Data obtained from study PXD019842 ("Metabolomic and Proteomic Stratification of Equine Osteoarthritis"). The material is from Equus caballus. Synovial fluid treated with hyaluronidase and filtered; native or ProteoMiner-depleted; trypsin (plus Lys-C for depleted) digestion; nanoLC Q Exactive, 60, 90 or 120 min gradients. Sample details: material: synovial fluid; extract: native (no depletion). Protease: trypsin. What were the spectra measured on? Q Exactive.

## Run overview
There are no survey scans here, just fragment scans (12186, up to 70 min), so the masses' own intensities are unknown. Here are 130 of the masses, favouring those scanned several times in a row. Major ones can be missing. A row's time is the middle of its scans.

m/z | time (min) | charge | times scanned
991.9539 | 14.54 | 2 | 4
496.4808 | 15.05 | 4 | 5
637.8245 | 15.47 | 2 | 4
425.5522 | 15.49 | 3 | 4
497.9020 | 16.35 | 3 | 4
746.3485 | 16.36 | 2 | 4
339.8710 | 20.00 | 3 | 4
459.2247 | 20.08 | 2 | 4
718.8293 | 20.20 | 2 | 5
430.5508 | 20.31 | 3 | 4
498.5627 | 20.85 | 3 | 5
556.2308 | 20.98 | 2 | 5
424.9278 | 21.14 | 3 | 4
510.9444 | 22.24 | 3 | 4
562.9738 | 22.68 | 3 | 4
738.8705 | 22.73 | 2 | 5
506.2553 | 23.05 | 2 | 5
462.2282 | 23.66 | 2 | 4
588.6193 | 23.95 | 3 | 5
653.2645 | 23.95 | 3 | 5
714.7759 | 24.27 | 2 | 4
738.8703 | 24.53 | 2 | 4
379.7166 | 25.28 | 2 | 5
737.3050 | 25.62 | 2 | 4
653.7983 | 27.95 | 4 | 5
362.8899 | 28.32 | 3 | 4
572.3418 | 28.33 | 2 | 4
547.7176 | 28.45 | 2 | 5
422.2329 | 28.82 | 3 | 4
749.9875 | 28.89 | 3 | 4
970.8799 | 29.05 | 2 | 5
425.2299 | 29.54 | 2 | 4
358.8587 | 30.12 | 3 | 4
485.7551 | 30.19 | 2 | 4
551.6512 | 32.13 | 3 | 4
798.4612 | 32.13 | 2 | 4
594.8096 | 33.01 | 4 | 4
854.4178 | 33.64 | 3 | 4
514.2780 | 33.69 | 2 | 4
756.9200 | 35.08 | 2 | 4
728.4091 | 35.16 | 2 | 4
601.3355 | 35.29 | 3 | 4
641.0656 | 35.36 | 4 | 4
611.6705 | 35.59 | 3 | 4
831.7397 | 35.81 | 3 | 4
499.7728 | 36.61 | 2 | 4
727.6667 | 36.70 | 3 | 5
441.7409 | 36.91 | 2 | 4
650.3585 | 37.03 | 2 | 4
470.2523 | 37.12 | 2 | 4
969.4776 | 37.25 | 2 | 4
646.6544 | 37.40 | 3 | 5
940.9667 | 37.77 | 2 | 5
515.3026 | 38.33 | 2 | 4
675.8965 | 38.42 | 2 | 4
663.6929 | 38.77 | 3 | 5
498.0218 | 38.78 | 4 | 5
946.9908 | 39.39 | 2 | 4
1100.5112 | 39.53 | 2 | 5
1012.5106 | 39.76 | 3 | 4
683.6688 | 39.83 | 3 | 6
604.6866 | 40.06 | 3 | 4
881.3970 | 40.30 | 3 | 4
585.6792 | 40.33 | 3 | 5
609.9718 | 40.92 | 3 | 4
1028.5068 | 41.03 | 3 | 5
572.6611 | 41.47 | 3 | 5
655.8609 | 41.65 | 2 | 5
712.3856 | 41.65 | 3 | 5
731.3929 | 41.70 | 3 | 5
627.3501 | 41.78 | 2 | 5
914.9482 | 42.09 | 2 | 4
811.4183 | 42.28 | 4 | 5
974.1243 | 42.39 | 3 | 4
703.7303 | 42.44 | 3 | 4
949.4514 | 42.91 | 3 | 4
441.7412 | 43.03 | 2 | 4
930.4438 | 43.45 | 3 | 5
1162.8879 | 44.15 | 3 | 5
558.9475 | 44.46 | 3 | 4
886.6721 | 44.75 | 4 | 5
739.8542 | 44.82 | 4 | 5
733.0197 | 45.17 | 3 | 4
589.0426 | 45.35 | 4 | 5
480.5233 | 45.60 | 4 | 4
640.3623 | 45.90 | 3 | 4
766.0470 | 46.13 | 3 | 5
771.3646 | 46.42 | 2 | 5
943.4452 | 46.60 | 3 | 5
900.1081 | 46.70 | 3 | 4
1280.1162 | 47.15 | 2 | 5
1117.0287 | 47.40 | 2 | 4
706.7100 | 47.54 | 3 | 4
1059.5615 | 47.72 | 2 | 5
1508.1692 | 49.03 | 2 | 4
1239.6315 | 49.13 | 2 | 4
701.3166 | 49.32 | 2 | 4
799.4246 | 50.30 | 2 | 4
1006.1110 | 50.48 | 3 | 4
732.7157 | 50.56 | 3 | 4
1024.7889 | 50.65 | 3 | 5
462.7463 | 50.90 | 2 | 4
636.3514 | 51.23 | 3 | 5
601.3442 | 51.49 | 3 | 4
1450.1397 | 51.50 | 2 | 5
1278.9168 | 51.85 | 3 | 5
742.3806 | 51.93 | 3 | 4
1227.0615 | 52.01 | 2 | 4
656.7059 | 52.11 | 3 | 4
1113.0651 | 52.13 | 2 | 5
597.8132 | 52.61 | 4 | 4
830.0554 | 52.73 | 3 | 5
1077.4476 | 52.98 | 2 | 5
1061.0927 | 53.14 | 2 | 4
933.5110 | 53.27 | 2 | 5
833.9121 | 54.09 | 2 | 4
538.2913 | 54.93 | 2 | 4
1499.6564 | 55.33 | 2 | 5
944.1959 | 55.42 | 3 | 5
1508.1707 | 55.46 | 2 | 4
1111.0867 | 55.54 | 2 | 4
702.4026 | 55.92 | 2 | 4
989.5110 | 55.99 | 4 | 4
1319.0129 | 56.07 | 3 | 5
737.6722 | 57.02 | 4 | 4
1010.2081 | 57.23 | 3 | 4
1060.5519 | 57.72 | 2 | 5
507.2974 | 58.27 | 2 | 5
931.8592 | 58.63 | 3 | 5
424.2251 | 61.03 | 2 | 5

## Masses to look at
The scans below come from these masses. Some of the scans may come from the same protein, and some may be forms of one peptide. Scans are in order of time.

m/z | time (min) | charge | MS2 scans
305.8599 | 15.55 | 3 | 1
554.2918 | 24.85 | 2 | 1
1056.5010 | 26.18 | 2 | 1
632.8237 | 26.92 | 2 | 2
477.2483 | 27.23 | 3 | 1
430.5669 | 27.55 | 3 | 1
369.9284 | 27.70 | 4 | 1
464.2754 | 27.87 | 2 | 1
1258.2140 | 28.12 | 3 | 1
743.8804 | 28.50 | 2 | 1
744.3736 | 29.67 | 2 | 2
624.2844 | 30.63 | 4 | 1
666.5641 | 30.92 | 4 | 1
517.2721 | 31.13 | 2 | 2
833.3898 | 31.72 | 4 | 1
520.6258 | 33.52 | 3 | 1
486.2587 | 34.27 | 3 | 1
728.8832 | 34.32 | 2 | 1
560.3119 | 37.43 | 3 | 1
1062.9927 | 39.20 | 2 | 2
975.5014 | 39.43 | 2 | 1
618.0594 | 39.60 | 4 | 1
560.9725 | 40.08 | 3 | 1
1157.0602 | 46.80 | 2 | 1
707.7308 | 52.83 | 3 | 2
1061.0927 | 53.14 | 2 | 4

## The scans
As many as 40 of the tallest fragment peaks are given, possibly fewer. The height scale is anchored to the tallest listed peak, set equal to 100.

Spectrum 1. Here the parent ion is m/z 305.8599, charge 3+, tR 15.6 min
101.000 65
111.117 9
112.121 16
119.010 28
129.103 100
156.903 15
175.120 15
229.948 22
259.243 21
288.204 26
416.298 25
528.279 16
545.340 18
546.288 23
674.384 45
Interpreted peaks: {"175.120": "y1", "288.204": "y2", "416.298": "y3", "545.340": "y4", "674.384": "y5"}
Proposed peptide: KLEEKIR
Certainty: tentative, 45%
Alternative assignments: KLEEKLR (tentative, 40%); KLKELER (doubtful, 10%)
Protein: Rho guanine nucleotide exchange factor 9 (ARHGEF9, A0A3Q2H539)

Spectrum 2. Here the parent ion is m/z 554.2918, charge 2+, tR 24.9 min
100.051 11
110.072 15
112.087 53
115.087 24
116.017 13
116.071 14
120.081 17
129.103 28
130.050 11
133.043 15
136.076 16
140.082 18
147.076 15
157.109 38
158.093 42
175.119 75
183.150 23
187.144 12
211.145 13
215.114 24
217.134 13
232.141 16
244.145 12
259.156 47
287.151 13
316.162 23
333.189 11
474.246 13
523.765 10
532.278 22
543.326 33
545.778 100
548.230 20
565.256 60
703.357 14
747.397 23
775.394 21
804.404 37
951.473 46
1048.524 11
Interpreted peaks: {"175.119": "y1", "232.141": "y2", "333.189": "y3", "543.326": "y5", "703.357": "y6", "804.404": "y7", "951.473": "y8", "565.256": "b4", "775.394": "b6", "157.109": "y1-H2O", "158.093": "y1-NH3", "215.114": "y2-NH3", "316.162": "y3-NH3", "287.151": "b2-NH3", "548.230": "b4-NH3", "747.397": "a6", "545.778": "parent-NH3++", "183.150": "int(PL-CO)", "211.145": "int(PL)", "112.087": "Imm-R-NH3", "120.081": "Imm-F", "133.043": "Imm-C(cam)"}
Proposed peptide: RFTC[+57.0215]PLTGR
Certainty: confident, 99%
Protein: Beta-2-glycoprotein 1 (APOH, F6Z041)

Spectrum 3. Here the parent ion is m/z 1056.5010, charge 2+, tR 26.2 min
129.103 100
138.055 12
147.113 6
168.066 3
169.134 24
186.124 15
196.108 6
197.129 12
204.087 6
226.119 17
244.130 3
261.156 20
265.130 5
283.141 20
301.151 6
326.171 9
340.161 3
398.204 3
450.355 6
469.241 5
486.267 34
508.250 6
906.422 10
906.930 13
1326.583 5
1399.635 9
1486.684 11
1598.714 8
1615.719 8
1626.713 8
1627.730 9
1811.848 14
Interpreted peaks: {"147.113": "y1", "261.156": "y2", "486.267": "y4", "1399.635": "y12", "1486.684": "y13", "1615.719": "y14", "1811.848": "y16", "906.422": "y16++", "301.151": "b3", "398.204": "b4", "1626.713": "b15", "129.103": "y1-H2O", "244.130": "y2-NH3", "469.241": "y4-NH3", "283.141": "b3-H2O", "326.171": "int(PVE)", "340.161": "int(PQN)", "906.930": "y16++ isotope", "1627.730": "b15 isotope"}
Proposed peptide: DGKPVESGFTTEEVQPQNK with a sodium ion in place of a proton (+21.982 Da); the site is not settled
Certainty: tentative, 40%
Protein: Ig mu chain C region (IGHM, A0A3Q2H908), if the peptide is right

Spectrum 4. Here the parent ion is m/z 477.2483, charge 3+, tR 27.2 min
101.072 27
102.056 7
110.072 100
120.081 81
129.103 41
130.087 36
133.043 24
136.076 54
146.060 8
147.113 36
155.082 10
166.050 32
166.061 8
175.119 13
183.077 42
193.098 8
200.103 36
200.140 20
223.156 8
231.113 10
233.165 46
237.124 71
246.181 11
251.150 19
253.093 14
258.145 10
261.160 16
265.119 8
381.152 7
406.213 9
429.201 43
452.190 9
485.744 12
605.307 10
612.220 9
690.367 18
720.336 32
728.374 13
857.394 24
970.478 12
Interpreted peaks: {"147.113": "y1", "246.181": "y2", "406.213": "y3", "605.307": "y5", "720.336": "y6", "857.394": "y7", "429.201": "y7++", "970.478": "y8", "485.744": "y8++", "200.103": "b2", "129.103": "y1-H2O", "130.087": "y1-NH3", "183.077": "b2-NH3", "223.156": "int(LH-CO)", "233.165": "int(FI-CO)", "251.150": "int(LH)", "253.093": "int(HD)", "261.160": "int(FI)", "381.152": "int(HDQ)", "452.190": "int(HDQA)", "101.072": "Imm-Q", "110.072": "Imm-H", "120.081": "Imm-F", "133.043": "Imm-C(cam)"}
Proposed peptide: AQFILHDQAC[+57.0215]VK
Certainty: confident, 99%
Protein: a variant or close relative of Complement C3 (C3, A0A9L0RG95)

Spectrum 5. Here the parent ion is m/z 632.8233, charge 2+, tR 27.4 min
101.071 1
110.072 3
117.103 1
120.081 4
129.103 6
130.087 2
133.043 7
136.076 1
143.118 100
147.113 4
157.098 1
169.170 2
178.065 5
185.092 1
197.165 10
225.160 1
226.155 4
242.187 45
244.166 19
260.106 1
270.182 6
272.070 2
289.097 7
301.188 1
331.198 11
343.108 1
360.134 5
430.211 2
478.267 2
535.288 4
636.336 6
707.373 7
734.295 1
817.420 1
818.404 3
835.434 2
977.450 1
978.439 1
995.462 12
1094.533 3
Interpreted peaks: {"147.113": "y1", "244.166": "y2", "331.198": "y3", "478.267": "y4", "535.288": "y5", "636.336": "y6", "707.373": "y7", "835.434": "y8", "995.462": "y9", "1094.533": "y10", "270.182": "b2", "430.211": "b3", "129.103": "y1-H2O", "130.087": "y1-NH3", "226.155": "y2-H2O", "817.420": "y8-H2O", "818.404": "y8-NH3", "977.450": "y9-H2O", "978.439": "y9-NH3", "143.118": "a1", "242.187": "a2", "157.098": "int(SP-CO)", "185.092": "int(SP)", "260.106": "int(VC[+57.0215])", "289.097": "int(C[+57.0215]Q)", "360.134": "int(C[+57.0215]QA)", "101.071": "Imm-Q", "120.081": "Imm-F", "133.043": "Imm-C(cam)"}
Proposed peptide: [+57.0215]-LVC[+57.0215]QATGFSPK
Certainty: fairly confident, 85%
Protein: Ig mu chain C region (IGHM, A0A3Q2H908)

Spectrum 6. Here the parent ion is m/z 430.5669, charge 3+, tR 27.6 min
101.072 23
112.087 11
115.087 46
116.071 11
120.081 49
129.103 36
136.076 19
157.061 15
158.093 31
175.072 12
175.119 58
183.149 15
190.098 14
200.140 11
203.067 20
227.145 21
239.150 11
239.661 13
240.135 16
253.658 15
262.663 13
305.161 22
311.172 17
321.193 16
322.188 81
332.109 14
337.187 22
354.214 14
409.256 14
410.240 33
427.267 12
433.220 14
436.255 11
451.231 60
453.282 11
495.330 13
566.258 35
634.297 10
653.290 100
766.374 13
Interpreted peaks: {"175.119": "y1", "322.188": "y2", "451.231": "y3", "566.258": "y4", "653.290": "y5", "766.374": "y6", "427.267": "b4", "262.663": "b5++", "158.093": "y1-NH3", "305.161": "y2-NH3", "433.220": "y3-H2O", "239.150": "b2-H2O", "240.135": "b2-NH3", "409.256": "b4-H2O", "410.240": "b4-NH3", "253.658": "b5-H2O++", "101.072": "a1", "175.072": "int(SD-CO)", "203.067": "int(SD)", "332.109": "int(SDE)", "112.087": "Imm-R-NH3", "120.081": "Imm-F"}
Proposed peptide: QKVAPLSDEFR
Certainty: confident, 99%
Protein: Apolipoprotein A-I (APOA1, A0A3Q2KK07)

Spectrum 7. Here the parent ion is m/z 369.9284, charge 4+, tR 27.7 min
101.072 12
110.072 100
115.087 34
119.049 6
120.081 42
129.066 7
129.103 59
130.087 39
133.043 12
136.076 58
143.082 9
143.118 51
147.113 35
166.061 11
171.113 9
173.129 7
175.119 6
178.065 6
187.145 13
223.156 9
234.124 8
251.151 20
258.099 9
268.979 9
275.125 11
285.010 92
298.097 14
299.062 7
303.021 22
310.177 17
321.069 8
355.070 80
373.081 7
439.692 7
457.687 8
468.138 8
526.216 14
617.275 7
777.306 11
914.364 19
Interpreted peaks: {"147.113": "y1", "310.177": "y2", "617.275": "y4", "777.306": "y5", "914.364": "y6", "457.687": "y6++", "526.216": "y7++", "143.082": "b2", "129.103": "y1-H2O", "130.087": "y1-NH3", "115.087": "a2", "101.072": "int(AG-CO)", "129.066": "int(AG)", "143.118": "int(GL-CO)", "171.113": "int(GL)", "223.156": "int(LH-CO)", "251.151": "int(LH)", "275.125": "int(HH)", "298.097": "int(HC[+57.0215])", "321.069": "int(C[+57.0215]C[+57.0215])", "468.138": "int(C[+57.0215]C[+57.0215]F)", "110.072": "Imm-H", "120.081": "Imm-F", "133.043": "Imm-C(cam)", "136.076": "Imm-Y"}
Proposed peptide: AAGLLHHC[+57.0215]C[+57.0215]FYK
Certainty: confident, 99%
Protein: Amine oxidase (G6PC1, F7DLT3)

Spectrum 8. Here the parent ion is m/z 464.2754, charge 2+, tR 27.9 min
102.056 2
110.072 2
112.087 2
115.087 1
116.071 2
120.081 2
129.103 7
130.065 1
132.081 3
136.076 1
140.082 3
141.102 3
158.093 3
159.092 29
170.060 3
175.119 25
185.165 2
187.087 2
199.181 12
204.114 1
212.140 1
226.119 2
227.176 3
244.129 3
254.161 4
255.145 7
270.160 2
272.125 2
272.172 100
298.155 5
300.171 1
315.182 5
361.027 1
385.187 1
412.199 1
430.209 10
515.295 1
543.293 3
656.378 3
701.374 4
Interpreted peaks: {"175.119": "y1", "272.172": "y2", "515.295": "y4", "701.374": "y5", "227.176": "b2", "656.378": "b5", "158.093": "y1-NH3", "254.161": "y2-H2O", "255.145": "y2-NH3", "199.181": "a2", "244.129": "int(KD)", "300.171": "int(LW)", "315.182": "int(WK)", "430.209": "int(WKD)", "543.293": "int(LWKD)", "112.087": "Imm-R-NH3", "159.092": "Imm-W"}
Proposed peptide: LLWKDPR
Certainty: fairly confident, 95%
Protein: Cartilage oligomeric matrix protein (COMP, F6U3D3)

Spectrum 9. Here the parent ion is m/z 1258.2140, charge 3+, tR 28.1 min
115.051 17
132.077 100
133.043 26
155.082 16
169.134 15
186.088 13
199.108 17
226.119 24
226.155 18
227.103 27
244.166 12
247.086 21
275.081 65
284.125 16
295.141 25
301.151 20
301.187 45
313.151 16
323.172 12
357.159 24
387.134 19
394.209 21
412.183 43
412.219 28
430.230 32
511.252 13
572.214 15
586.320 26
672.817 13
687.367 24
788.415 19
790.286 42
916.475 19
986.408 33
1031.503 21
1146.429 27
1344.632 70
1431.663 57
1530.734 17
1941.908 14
Interpreted peaks: {"244.166": "y2", "301.187": "y3", "430.230": "y4", "586.320": "y6", "687.367": "y7", "788.415": "y8", "916.475": "y9", "1031.503": "y10", "1344.632": "y13", "672.817": "y13++", "1431.663": "y14", "1530.734": "y15", "1941.908": "y19", "275.081": "b2", "226.155": "y2-H2O", "412.219": "y4-H2O", "247.086": "a2", "155.082": "int(PG)", "186.088": "int(GQ)", "199.108": "int(PT)", "226.119": "int(PGA)", "227.103": "int(PE)", "284.125": "int(PEG)", "313.151": "int(PGAS)", "357.159": "int(C[+57.0215]PV)", "387.134": "int(C[+57.0215]PE)", "412.183": "int(PEGQ)", "511.252": "int(PEGQV)", "790.286": "int(PKDEC[+57.0215]C[+57.0215])", "133.043": "Imm-C(cam)"}
Proposed peptide: NC[+57.0215]PGASVPKDEC[+57.0215]C[+57.0215]PVC[+57.0215]PEGQVSPTDDQTTGVEGPK
Certainty: fairly confident, 90%
Protein: Collagen type I alpha 1 chain (COL1A1, A0A9L0RB71)

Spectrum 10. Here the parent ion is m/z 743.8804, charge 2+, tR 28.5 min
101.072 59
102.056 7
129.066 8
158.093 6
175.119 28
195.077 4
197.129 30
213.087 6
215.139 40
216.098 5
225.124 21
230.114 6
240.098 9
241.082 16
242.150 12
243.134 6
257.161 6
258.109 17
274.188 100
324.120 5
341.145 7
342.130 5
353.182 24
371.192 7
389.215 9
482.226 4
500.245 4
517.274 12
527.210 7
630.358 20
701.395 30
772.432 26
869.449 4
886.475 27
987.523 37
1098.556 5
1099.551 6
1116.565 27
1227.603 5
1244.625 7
Interpreted peaks: {"175.119": "y1", "274.188": "y2", "389.215": "y3", "517.274": "y4", "630.358": "y5", "701.395": "y6", "772.432": "y7", "886.475": "y8", "987.523": "y9", "1116.565": "y10", "1244.625": "y11", "243.134": "b2", "371.192": "b3", "158.093": "y1-NH3", "257.161": "y2-NH3", "869.449": "y8-NH3", "1227.603": "y11-NH3", "225.124": "b2-H2O", "353.182": "b3-H2O", "482.226": "b4-H2O", "102.056": "a1", "215.139": "a2", "216.098": "int(TN)", "230.114": "int(QE-CO)", "240.098": "int(QE-H2O)", "242.150": "int(LQ)", "258.109": "int(QE)", "101.072": "Imm-Q"}
Proposed peptide: ELQETNAALQDVR
Certainty: confident, 99%
Protein: Cartilage oligomeric matrix protein (COMP, F6U3D3)

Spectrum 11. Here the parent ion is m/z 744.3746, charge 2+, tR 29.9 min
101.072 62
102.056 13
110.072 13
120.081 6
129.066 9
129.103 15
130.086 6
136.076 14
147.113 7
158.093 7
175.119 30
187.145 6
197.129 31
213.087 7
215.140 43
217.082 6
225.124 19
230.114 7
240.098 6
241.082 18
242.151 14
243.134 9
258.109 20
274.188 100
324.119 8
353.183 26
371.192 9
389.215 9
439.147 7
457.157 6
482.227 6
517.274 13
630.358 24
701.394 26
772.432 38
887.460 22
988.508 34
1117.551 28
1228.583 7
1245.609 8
Relative to scan 10, the neutral mass is about 0.99 Da heavier. Recurring here: that scan's b3, y1, y2, y3, y4, y5, y6 and y7. Moved by the same mass: scan 10's y8 to 887.460, y9 to 988.508, y10 to 1117.551, y11 to 1245.609.
Interpreted peaks: {"175.119": "y1", "274.188": "y2", "389.215": "y3", "517.274": "y4", "630.358": "y5", "701.394": "y6", "772.432": "y7", "887.460": "y8", "988.508": "y9", "1117.551": "y10", "1245.609": "y11", "243.134": "b2", "371.192": "b3", "158.093": "y1-NH3", "1228.583": "y11-NH3", "225.124": "b2-H2O", "353.183": "b3-H2O", "482.227": "b4-H2O", "102.056": "a1", "215.140": "a2", "217.082": "int(TN[+0.9840])", "230.114": "int(QE-CO)", "240.098": "int(QE-H2O)", "242.151": "int(LQ)", "258.109": "int(QE)", "101.072": "Imm-Q"}
Proposed peptide: ELQETN[+0.9840]AALQDVR
Certainty: confident, 99%
Protein: Cartilage oligomeric matrix protein (COMP, F6U3D3)

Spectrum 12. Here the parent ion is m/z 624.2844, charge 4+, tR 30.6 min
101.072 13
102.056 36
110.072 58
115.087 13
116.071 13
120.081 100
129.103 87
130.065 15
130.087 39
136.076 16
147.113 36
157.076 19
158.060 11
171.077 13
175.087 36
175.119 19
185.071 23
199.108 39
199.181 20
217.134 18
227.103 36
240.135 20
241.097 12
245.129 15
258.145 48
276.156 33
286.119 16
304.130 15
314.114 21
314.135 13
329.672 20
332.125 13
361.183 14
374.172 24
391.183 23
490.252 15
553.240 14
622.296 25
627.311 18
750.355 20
Interpreted peaks: {"147.113": "y1", "276.156": "y2", "391.183": "y3", "490.252": "y4", "627.311": "y5", "332.125": "b2", "129.103": "y1-H2O", "130.087": "y1-NH3", "258.145": "y2-H2O", "314.114": "b2-H2O", "175.087": "a1", "304.130": "a2", "199.108": "int(EP-CO)", "217.134": "int(PF-CO)", "227.103": "int(EP)", "245.129": "int(PF)", "314.135": "int(PES)", "374.172": "int(PFE)", "101.072": "Imm-Q", "102.056": "Imm-E", "110.072": "Imm-H", "120.081": "Imm-F"}
Proposed peptide: W[+15.9949]EKPFEPESTTEQDFHVDEK
Certainty: doubtful, 35%
Protein: Serpin family A member 1 (SERPINA1, F7CYP1), if the peptide is right

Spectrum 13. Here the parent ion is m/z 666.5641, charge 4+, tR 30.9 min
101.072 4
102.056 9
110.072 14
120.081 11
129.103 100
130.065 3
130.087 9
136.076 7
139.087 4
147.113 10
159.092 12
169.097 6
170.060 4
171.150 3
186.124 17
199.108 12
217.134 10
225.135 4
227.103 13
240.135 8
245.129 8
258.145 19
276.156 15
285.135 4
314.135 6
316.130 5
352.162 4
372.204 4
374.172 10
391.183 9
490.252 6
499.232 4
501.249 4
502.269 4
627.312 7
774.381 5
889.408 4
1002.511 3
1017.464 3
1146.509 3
Interpreted peaks: {"147.113": "y1", "276.156": "y2", "391.183": "y3", "490.252": "y4", "627.312": "y5", "774.381": "y6", "889.408": "y7", "1017.464": "y8", "1146.509": "y9", "186.124": "b2", "372.204": "b3", "501.249": "b4", "1002.511": "b8", "129.103": "y1-H2O", "130.087": "y1-NH3", "258.145": "y2-H2O", "169.097": "b2-NH3", "199.108": "int(EP-CO)", "217.134": "int(PF-CO)", "227.103": "int(EP)", "245.129": "int(PF)", "285.135": "int(FH)", "314.135": "int(PES)", "316.130": "int(WE)", "352.162": "int(HVD)", "374.172": "int(PFE)", "499.232": "int(DFHV)", "502.269": "int(EKPF)", "101.072": "Imm-Q", "102.056": "Imm-E", "110.072": "Imm-H", "120.081": "Imm-F", "159.092": "Imm-W"}
Proposed peptide: GKWEKPFEPESTTEQDFHVDEK
Certainty: confident, 99%
Protein: Serpin family A member 1 (SERPINA1, F7CYP1)

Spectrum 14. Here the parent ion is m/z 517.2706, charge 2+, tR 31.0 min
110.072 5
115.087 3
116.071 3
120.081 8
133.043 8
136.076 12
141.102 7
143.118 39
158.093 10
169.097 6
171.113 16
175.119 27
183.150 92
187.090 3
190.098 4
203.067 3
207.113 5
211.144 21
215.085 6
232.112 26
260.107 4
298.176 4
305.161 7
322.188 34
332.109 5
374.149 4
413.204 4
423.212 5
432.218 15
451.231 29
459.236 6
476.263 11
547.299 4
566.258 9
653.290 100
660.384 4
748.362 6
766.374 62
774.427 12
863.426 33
Relative to scan 6, the neutral mass is about 256.15 Da lighter. The peaks in common include scan 6's y1, y2, y3, y4, y5 and y6. Moved by the same mass: scan 6's b4 to 171.113 (b2 here).
Interpreted peaks: {"175.119": "y1", "322.188": "y2", "451.231": "y3", "566.258": "y4", "653.290": "y5", "766.374": "y6", "863.426": "y7", "432.218": "y7++", "171.113": "b2", "158.093": "y1-NH3", "305.161": "y2-NH3", "748.362": "y6-H2O", "423.212": "y7-H2O++", "143.118": "a2", "141.102": "int(AP-CO)", "169.097": "int(AP)", "183.150": "int(PL-CO)", "203.067": "int(SD)", "211.144": "int(PL)", "298.176": "int(PLS)", "332.109": "int(SDE)", "413.204": "int(PLSD)", "120.081": "Imm-F"}
Proposed peptide: VAPLSDEFR
Certainty: confident, 99%
Protein: Apolipoprotein A-I (APOA1, A0A3Q2KK07)

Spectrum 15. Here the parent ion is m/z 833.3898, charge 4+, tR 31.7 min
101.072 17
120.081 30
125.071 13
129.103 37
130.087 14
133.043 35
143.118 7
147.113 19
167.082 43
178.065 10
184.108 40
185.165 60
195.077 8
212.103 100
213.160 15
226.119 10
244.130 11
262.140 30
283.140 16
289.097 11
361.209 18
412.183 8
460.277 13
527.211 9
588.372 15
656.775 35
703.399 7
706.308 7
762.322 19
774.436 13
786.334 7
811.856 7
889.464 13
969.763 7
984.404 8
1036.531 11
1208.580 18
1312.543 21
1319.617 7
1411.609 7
Interpreted peaks: {"147.113": "y1", "262.140": "y2", "361.209": "y3", "460.277": "y4", "588.372": "y5", "703.399": "y6", "774.436": "y7", "889.464": "y8", "1036.531": "y9", "1208.580": "y11", "969.763": "y27+++", "213.160": "b2", "129.103": "y1-H2O", "130.087": "y1-NH3", "244.130": "y2-H2O", "1319.617": "y12-NH3", "185.165": "a2", "283.140": "int(PGQ)", "412.183": "int(PGQE)", "527.211": "int(PGQED)", "101.072": "Imm-Q", "120.081": "Imm-F", "133.043": "Imm-C(cam)"}
Proposed peptide: LVPNPGQEDADRDGVGDVC[+57.0215]QGDFDADKVVDK
Certainty: fairly confident, 90%
Protein: Cartilage oligomeric matrix protein (COMP, F6U3D3)

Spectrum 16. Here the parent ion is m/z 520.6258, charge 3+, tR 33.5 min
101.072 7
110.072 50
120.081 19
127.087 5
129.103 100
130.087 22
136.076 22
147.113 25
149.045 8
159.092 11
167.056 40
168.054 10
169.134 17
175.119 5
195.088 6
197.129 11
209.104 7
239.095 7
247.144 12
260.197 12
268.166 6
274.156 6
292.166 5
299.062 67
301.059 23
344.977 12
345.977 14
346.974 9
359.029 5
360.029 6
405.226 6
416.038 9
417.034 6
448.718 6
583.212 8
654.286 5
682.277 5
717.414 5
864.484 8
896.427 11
Interpreted peaks: {"147.113": "y1", "260.197": "y2", "717.414": "y6", "864.484": "y7", "292.166": "b2", "129.103": "y1-H2O", "130.087": "y1-NH3", "274.156": "b2-H2O", "268.166": "int(PVA)", "405.226": "int(PVAH)", "101.072": "Imm-Q", "110.072": "Imm-H", "120.081": "Imm-F", "136.076": "Imm-Y"}
Proposed peptide: KYPVAHFTDQILK
Certainty: fairly confident, 90%
Protein: Serpin family G member 1 (SERPING1, F7CZW9)

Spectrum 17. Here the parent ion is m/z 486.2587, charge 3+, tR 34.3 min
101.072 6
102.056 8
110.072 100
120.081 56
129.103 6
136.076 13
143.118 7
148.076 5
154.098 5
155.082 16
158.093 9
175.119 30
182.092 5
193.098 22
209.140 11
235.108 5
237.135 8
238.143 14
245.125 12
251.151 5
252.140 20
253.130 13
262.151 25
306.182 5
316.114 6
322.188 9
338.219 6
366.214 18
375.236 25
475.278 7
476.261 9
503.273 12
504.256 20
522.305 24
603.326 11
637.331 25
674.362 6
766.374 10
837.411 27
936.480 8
Interpreted peaks: {"175.119": "y1", "262.151": "y2", "375.236": "y3", "522.305": "y4", "637.331": "y5", "766.374": "y6", "837.411": "y7", "936.480": "y8", "158.093": "y1-NH3", "245.125": "y2-NH3", "182.092": "b2-H2O", "253.130": "b3-H2O", "366.214": "b4-H2O", "503.273": "b5-H2O", "504.256": "b5-NH3", "252.140": "b5-H2O++", "603.326": "b6-NH3", "674.362": "b7-NH3", "101.072": "a1", "209.140": "int(HV-CO)", "237.135": "int(HV)", "251.151": "int(LH)", "316.114": "int(AED)", "322.188": "int(ALH)", "102.056": "Imm-E", "110.072": "Imm-H", "120.081": "Imm-F"}
Proposed peptide: QAALHVAEDFISR
Certainty: confident, 99%
Protein: Macrophage-capping protein (CAPG, A0A3Q2H7R9)

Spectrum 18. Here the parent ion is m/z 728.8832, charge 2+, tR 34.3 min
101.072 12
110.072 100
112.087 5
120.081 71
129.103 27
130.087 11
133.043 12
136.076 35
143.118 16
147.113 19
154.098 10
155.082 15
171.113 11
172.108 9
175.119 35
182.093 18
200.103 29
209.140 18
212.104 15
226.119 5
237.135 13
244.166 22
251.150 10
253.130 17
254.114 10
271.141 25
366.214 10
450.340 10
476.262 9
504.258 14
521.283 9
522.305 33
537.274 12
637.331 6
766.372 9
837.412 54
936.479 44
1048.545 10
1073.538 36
The same neutral mass as scan 17, in a different charge state and at about the same time. Shared peaks include scan 17's y1, y4, y5, y6, y7 and y8.
Interpreted peaks: {"175.119": "y1", "522.305": "y4", "637.331": "y5", "766.372": "y6", "837.412": "y7", "936.479": "y8", "1073.538": "y9", "537.274": "y9++", "200.103": "b2", "271.141": "b3", "521.283": "b5", "182.093": "b2-H2O", "253.130": "b3-H2O", "254.114": "b3-NH3", "366.214": "b4-H2O", "504.258": "b5-NH3", "101.072": "a1", "172.108": "a2", "143.118": "int(VA-CO)", "171.113": "int(VA)", "209.140": "int(HV-CO)", "237.135": "int(HV)", "251.150": "int(LH)", "110.072": "Imm-H", "112.087": "Imm-R-NH3", "120.081": "Imm-F"}
Proposed peptide: QAALHVAEDFISR
Certainty: confident, 99%
Protein: Macrophage-capping protein (CAPG, A0A3Q2H7R9)

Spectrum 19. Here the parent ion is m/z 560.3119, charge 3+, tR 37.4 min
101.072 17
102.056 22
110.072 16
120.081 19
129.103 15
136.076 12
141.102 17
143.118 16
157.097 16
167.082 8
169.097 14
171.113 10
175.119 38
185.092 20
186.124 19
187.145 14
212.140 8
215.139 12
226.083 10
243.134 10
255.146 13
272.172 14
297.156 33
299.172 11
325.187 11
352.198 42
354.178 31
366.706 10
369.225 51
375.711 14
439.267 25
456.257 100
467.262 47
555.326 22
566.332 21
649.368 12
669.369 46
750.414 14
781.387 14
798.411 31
Interpreted peaks: {"175.119": "y1", "272.172": "y2", "369.225": "y3", "456.257": "y4", "555.326": "y5", "669.369": "y6", "798.411": "y7", "169.097": "b2", "297.156": "b3", "354.178": "b4", "467.262": "b5", "566.332": "b6", "255.146": "y2-NH3", "352.198": "y3-NH3", "781.387": "y7-NH3", "649.368": "b7-H2O", "750.414": "b8-H2O", "141.102": "a2", "439.267": "a5", "143.118": "int(GI-CO)", "157.097": "int(SP-CO)", "167.082": "int(SP-H2O)", "171.113": "int(GI)", "185.092": "int(SP)", "187.145": "int(TL-CO)", "215.139": "int(TL)", "243.134": "int(LE)", "299.172": "int(QGI)", "101.072": "Imm-Q", "102.056": "Imm-E"}
Proposed peptide: PAQGIVTTLENVSPPR
Certainty: confident, 99%
Protein: Fibronectin (FN1, Q28377)

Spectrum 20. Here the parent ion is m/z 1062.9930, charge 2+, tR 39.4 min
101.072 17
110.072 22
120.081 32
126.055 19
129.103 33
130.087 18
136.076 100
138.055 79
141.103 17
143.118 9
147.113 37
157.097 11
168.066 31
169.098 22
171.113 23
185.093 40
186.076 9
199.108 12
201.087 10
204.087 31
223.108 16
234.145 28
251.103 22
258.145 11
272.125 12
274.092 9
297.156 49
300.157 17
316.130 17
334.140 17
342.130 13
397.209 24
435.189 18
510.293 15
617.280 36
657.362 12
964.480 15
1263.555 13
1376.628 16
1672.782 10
Interpreted peaks: {"147.113": "y1", "234.145": "y2", "397.209": "y3", "510.293": "y4", "657.362": "y5", "964.480": "y8", "1263.555": "y11", "1376.628": "y12", "1672.782": "y15", "251.103": "b2", "129.103": "y1-H2O", "130.087": "y1-NH3", "334.140": "b3-H2O", "435.189": "b4-H2O", "223.108": "a2", "141.103": "int(PA-CO)", "169.098": "int(PA)", "171.113": "int(TP-CO)", "199.108": "int(TP)", "297.156": "int(PAQ)", "300.157": "int(TTP)", "101.072": "Imm-Q", "120.081": "Imm-F", "136.076": "Imm-Y"}
Proposed peptide: YSTTPAQLD[-18.0106]SDGSYFLYSK
Certainty: doubtful, 35%
Alternative assignments: YSTTPAQLDSD[-18.0106]GSYFLYSK (doubtful, 30%); YSTTPAQLDS[-18.0106]DGSYFLYSK (doubtful, 20%)
Protein: Immunoglobulin heavy constant mu (IGHM, A0A5F5PLA4)

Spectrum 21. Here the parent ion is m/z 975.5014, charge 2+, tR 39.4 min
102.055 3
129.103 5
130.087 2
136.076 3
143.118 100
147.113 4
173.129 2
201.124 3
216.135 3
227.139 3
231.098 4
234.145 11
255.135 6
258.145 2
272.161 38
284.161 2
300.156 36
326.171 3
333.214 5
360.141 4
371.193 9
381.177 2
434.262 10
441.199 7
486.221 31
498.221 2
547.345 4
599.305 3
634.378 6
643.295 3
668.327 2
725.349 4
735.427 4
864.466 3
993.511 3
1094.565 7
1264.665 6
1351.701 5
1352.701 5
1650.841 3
Interpreted peaks: {"147.113": "y1", "234.145": "y2", "333.214": "y3", "434.262": "y4", "547.345": "y5", "634.378": "y6", "735.427": "y7", "864.466": "y8", "993.511": "y9", "201.124": "b2", "129.103": "y1-H2O", "130.087": "y1-NH3", "216.135": "y2-H2O", "498.221": "b5-H2O", "173.129": "a2", "102.055": "Imm-E"}
Proposed peptide: SLEADLSGIAEETSLTVSK
Certainty: fairly confident, 85%
Alternative assignments: SLEADLGSIAEETSLTVSK (doubtful, 5%)
Protein: Serpin family A member 1 (SERPINA1, F7CYP1)

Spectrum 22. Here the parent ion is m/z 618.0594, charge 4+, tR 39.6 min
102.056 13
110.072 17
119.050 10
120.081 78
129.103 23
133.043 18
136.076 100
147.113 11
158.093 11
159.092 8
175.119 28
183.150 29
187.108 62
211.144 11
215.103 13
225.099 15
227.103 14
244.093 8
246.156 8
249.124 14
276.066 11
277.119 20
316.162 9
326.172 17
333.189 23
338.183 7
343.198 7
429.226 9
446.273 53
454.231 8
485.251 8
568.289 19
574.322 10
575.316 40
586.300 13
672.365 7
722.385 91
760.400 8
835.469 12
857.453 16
Interpreted peaks: {"175.119": "y1", "246.156": "y2", "333.189": "y3", "446.273": "y4", "575.316": "y5", "722.385": "y6", "835.469": "y7", "215.103": "b2", "158.093": "y1-NH3", "316.162": "y3-NH3", "187.108": "a2", "183.150": "int(PI-CO)", "211.144": "int(PI)", "244.093": "int(DQ)", "249.124": "int(FE-CO)", "276.066": "int(C[+57.0215]D)", "277.119": "int(FE)", "326.172": "int(PID)", "454.231": "int(PIDQ)", "102.056": "Imm-E", "120.081": "Imm-F", "133.043": "Imm-C(cam)", "136.076": "Imm-Y"}
Proposed peptide: DVC[+57.0215]DKGNTKPIDQYIFELSAR
Certainty: fairly confident, 90%
Protein: Vitamin D-binding protein (GC, F6T0P6)
Likely also present: HSIFTPEANPWANLEK (3+, m/z 618.65): y1 147.113, b2 225.099, b3 338.183, b4 485.251, y5 574.322, b5 586.300, y6 760.400, y7 857.453

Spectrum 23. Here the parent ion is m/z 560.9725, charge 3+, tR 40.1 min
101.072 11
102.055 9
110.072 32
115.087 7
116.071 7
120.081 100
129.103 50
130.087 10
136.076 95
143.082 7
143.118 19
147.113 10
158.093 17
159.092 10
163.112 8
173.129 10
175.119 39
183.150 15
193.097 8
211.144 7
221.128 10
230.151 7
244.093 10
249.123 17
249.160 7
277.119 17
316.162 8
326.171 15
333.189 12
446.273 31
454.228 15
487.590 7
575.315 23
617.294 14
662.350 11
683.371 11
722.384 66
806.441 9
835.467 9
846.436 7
Against scan 22, this peptide measures about 788.31 Da lighter. Recurring here: scan 22's y1, y3, y4, y5, y6 and y7.
Interpreted peaks: {"175.119": "y1", "333.189": "y3", "446.273": "y4", "575.315": "y5", "722.384": "y6", "835.467": "y7", "230.151": "b2", "683.371": "b6", "846.436": "b7", "158.093": "y1-NH3", "316.162": "y3-NH3", "183.150": "int(PI-CO)", "211.144": "int(PI)", "244.093": "int(DQ)", "249.123": "int(FE-CO)", "277.119": "int(FE)", "326.171": "int(PID)", "454.228": "int(PIDQ)", "617.294": "int(PIDQY)", "101.072": "Imm-Q", "102.055": "Imm-E", "120.081": "Imm-F", "136.076": "Imm-Y"}
Proposed peptide: TKPIDQYIFELSAR
Certainty: confident, 99%
Protein: Vitamin D-binding protein (GC, F6T0P6)

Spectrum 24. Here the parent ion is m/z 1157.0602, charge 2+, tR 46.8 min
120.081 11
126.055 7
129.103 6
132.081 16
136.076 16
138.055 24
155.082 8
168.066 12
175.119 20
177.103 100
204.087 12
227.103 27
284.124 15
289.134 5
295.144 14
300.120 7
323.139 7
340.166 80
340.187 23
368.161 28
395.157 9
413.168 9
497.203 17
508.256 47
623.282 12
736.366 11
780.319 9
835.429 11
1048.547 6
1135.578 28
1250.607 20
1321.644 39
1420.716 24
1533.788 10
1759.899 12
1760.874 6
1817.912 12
Interpreted peaks: {"175.119": "y1", "508.256": "y4", "623.282": "y5", "736.366": "y6", "835.429": "y7", "1048.547": "y9", "1135.578": "y10", "1250.607": "y11", "1321.644": "y12", "1420.716": "y13", "1533.788": "y14", "1759.899": "y16", "368.161": "b2", "497.203": "b3", "780.319": "b6", "289.134": "y2-NH3", "177.103": "a1", "340.166": "a2", "155.082": "int(GP)", "227.103": "int(PE)", "284.124": "int(EGP)", "340.187": "int(PEL)", "413.168": "int(EGPE)", "120.081": "Imm-F", "136.076": "Imm-Y"}
Proposed peptide: [+57.0215]-FYEGPELVADSNVVLDTTMR
Certainty: leaning, 70%
Protein: Cartilage oligomeric matrix protein (COMP, F6U3D3), if the peptide is right

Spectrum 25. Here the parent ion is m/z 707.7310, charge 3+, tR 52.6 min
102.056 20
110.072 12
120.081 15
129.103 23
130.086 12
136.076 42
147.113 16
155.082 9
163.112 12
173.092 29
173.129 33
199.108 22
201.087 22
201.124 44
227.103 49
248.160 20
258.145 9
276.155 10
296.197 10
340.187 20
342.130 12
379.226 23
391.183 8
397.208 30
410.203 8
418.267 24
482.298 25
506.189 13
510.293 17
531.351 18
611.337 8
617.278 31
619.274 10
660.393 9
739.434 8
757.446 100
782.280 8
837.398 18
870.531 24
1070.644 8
Interpreted peaks: {"147.113": "y1", "248.160": "y2", "418.267": "y4", "531.351": "y5", "660.393": "y6", "757.446": "y7", "379.226": "y7++", "870.531": "y8", "1070.644": "y10", "201.124": "b2", "837.398": "b8", "129.103": "y1-H2O", "130.086": "y1-NH3", "739.434": "y7-H2O", "296.197": "b3-H2O", "173.129": "a2", "199.108": "int(PE-CO)", "227.103": "int(PE)", "258.145": "int(ISG)", "340.187": "int(LPE)", "397.208": "int(PELG)", "510.293": "int(PELGI)", "611.337": "int(PELGIT)", "102.056": "Imm-E", "136.076": "Imm-Y"}
Proposed peptide: LSISGTYDLTSILPELGITK
Certainty: confident, 99%
Protein: a variant or close relative of Serpin family A member 1 (SERPINA1, F7CYP1)

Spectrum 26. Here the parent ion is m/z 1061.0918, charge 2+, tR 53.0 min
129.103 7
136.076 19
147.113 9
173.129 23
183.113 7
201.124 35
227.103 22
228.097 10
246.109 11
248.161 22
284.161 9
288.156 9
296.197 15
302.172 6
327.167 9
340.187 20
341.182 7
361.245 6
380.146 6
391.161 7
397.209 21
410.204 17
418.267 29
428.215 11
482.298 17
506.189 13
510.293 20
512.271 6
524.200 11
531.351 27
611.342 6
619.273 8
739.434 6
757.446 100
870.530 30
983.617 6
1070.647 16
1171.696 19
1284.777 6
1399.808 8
The same neutral mass as scan 25, at another charge and at about the same time. Recurring here: that scan's b2, y1, y2, y4, y5, y7, y8 and y10.
Interpreted peaks: {"147.113": "y1", "248.161": "y2", "361.245": "y3", "418.267": "y4", "531.351": "y5", "757.446": "y7", "870.530": "y8", "983.617": "y9", "1070.647": "y10", "1171.696": "y11", "1284.777": "y12", "1399.808": "y13", "201.124": "b2", "129.103": "y1-H2O", "739.434": "y7-H2O", "183.113": "b2-H2O", "296.197": "b3-H2O", "173.129": "a2", "227.103": "int(PE)", "228.097": "int(SGT-H2O)", "246.109": "int(SGT)", "284.161": "int(LTS-H2O)", "288.156": "int(SIS)", "302.172": "int(LTS)", "340.187": "int(LPE)", "380.146": "int(TYD)", "397.209": "int(PELG)", "510.293": "int(PELGI)", "611.342": "int(PELGIT)", "136.076": "Imm-Y"}
Proposed peptide: LSISGTYDLTSILPELGITK
Certainty: confident, 99%
Protein: a variant or close relative of Serpin family A member 1 (SERPINA1, F7CYP1)

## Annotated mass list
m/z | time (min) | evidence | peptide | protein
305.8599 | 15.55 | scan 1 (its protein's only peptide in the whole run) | KLEEKIR (I or L uncertain) | ARHGEF9 (rests on one peptide)
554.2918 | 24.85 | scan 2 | RFTC[+57.0215]PLTGR | APOH
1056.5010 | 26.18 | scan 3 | DGKPVESGFTTEEVQPQNK + a sodium ion in place of a proton (+21.982 Da) (site open) (only a guess) | IGHM, if the peptide is right
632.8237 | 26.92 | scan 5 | [+57.0215]-LVC[+57.0215]QATGFSPK | IGHM
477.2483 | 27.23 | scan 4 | AQFILHDQAC[+57.0215]VK | a variant or close relative of Complement C3 (A0A9L0RG95)
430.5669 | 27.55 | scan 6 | QKVAPLSDEFR | APOA1
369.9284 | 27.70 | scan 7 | AAGLLHHC[+57.0215]C[+57.0215]FYK | G6PC1
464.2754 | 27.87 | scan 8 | LLWKDPR | COMP
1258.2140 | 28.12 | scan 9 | NC[+57.0215]PGASVPKDEC[+57.0215]C[+57.0215]PVC[+57.0215]PEGQVSPTDDQTTGVEGPK | COL1A1
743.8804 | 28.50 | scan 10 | ELQETNAALQDVR | COMP
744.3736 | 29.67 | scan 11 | ELQETN[+0.9840]AALQDVR | COMP
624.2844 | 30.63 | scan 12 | W[+15.9949]EKPFEPESTTEQDFHVDEK (only a guess) | SERPINA1, if the peptide is right
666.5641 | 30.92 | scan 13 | GKWEKPFEPESTTEQDFHVDEK | SERPINA1
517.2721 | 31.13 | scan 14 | VAPLSDEFR | APOA1
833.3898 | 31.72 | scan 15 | LVPNPGQEDADRDGVGDVC[+57.0215]QGDFDADKVVDK | COMP
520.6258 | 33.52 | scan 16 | KYPVAHFTDQILK | SERPING1
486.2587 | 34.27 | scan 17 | QAALHVAEDFISR | CAPG
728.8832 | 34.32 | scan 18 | QAALHVAEDFISR | CAPG
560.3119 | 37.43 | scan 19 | PAQGIVTTLENVSPPR | FN1
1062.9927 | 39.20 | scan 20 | YSTTPAQLD[-18.0106]SDGSYFLYSK (site uncertain) | IGHM
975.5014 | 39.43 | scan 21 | SLEADLSGIAEETSLTVSK | SERPINA1
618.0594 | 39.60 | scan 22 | DVC[+57.0215]DKGNTKPIDQYIFELSAR | Vitamin D-binding protein (F6T0P6)
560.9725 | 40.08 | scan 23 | TKPIDQYIFELSAR | Vitamin D-binding protein (F6T0P6)
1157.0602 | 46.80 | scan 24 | [+57.0215]-FYEGPELVADSNVVLDTTMR (uncertain) | COMP, if the peptide is right
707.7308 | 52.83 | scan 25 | LSISGTYDLTSILPELGITK | a variant or close relative of SERPINA1
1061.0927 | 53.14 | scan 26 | LSISGTYDLTSILPELGITK | a variant or close relative of SERPINA1

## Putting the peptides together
- Scans 6 and 14: 2 peptides of Apolipoprotein A-I (APOA1, A0A3Q2KK07). These scans cover residues 118-128 of its 244 residues.
- Scans 8, 10, 11 and 15: 3 peptides of Cartilage oligomeric matrix protein (COMP, F6U3D3). These scans cover residues 42-54, 490-520 and 670-676 of its 761 residues. Scan 24 may belong here too.
- Scans 13, 21, 25 and 26: 3 peptides of Serpin family A member 1 (SERPINA1, F7CYP1) or of its close relatives. Scan 12 may belong here too.
- Scans 22 and 23: 2 peptides of Vitamin D-binding protein (GC, F6T0P6). These scans cover residues 347-367 of its 488 residues.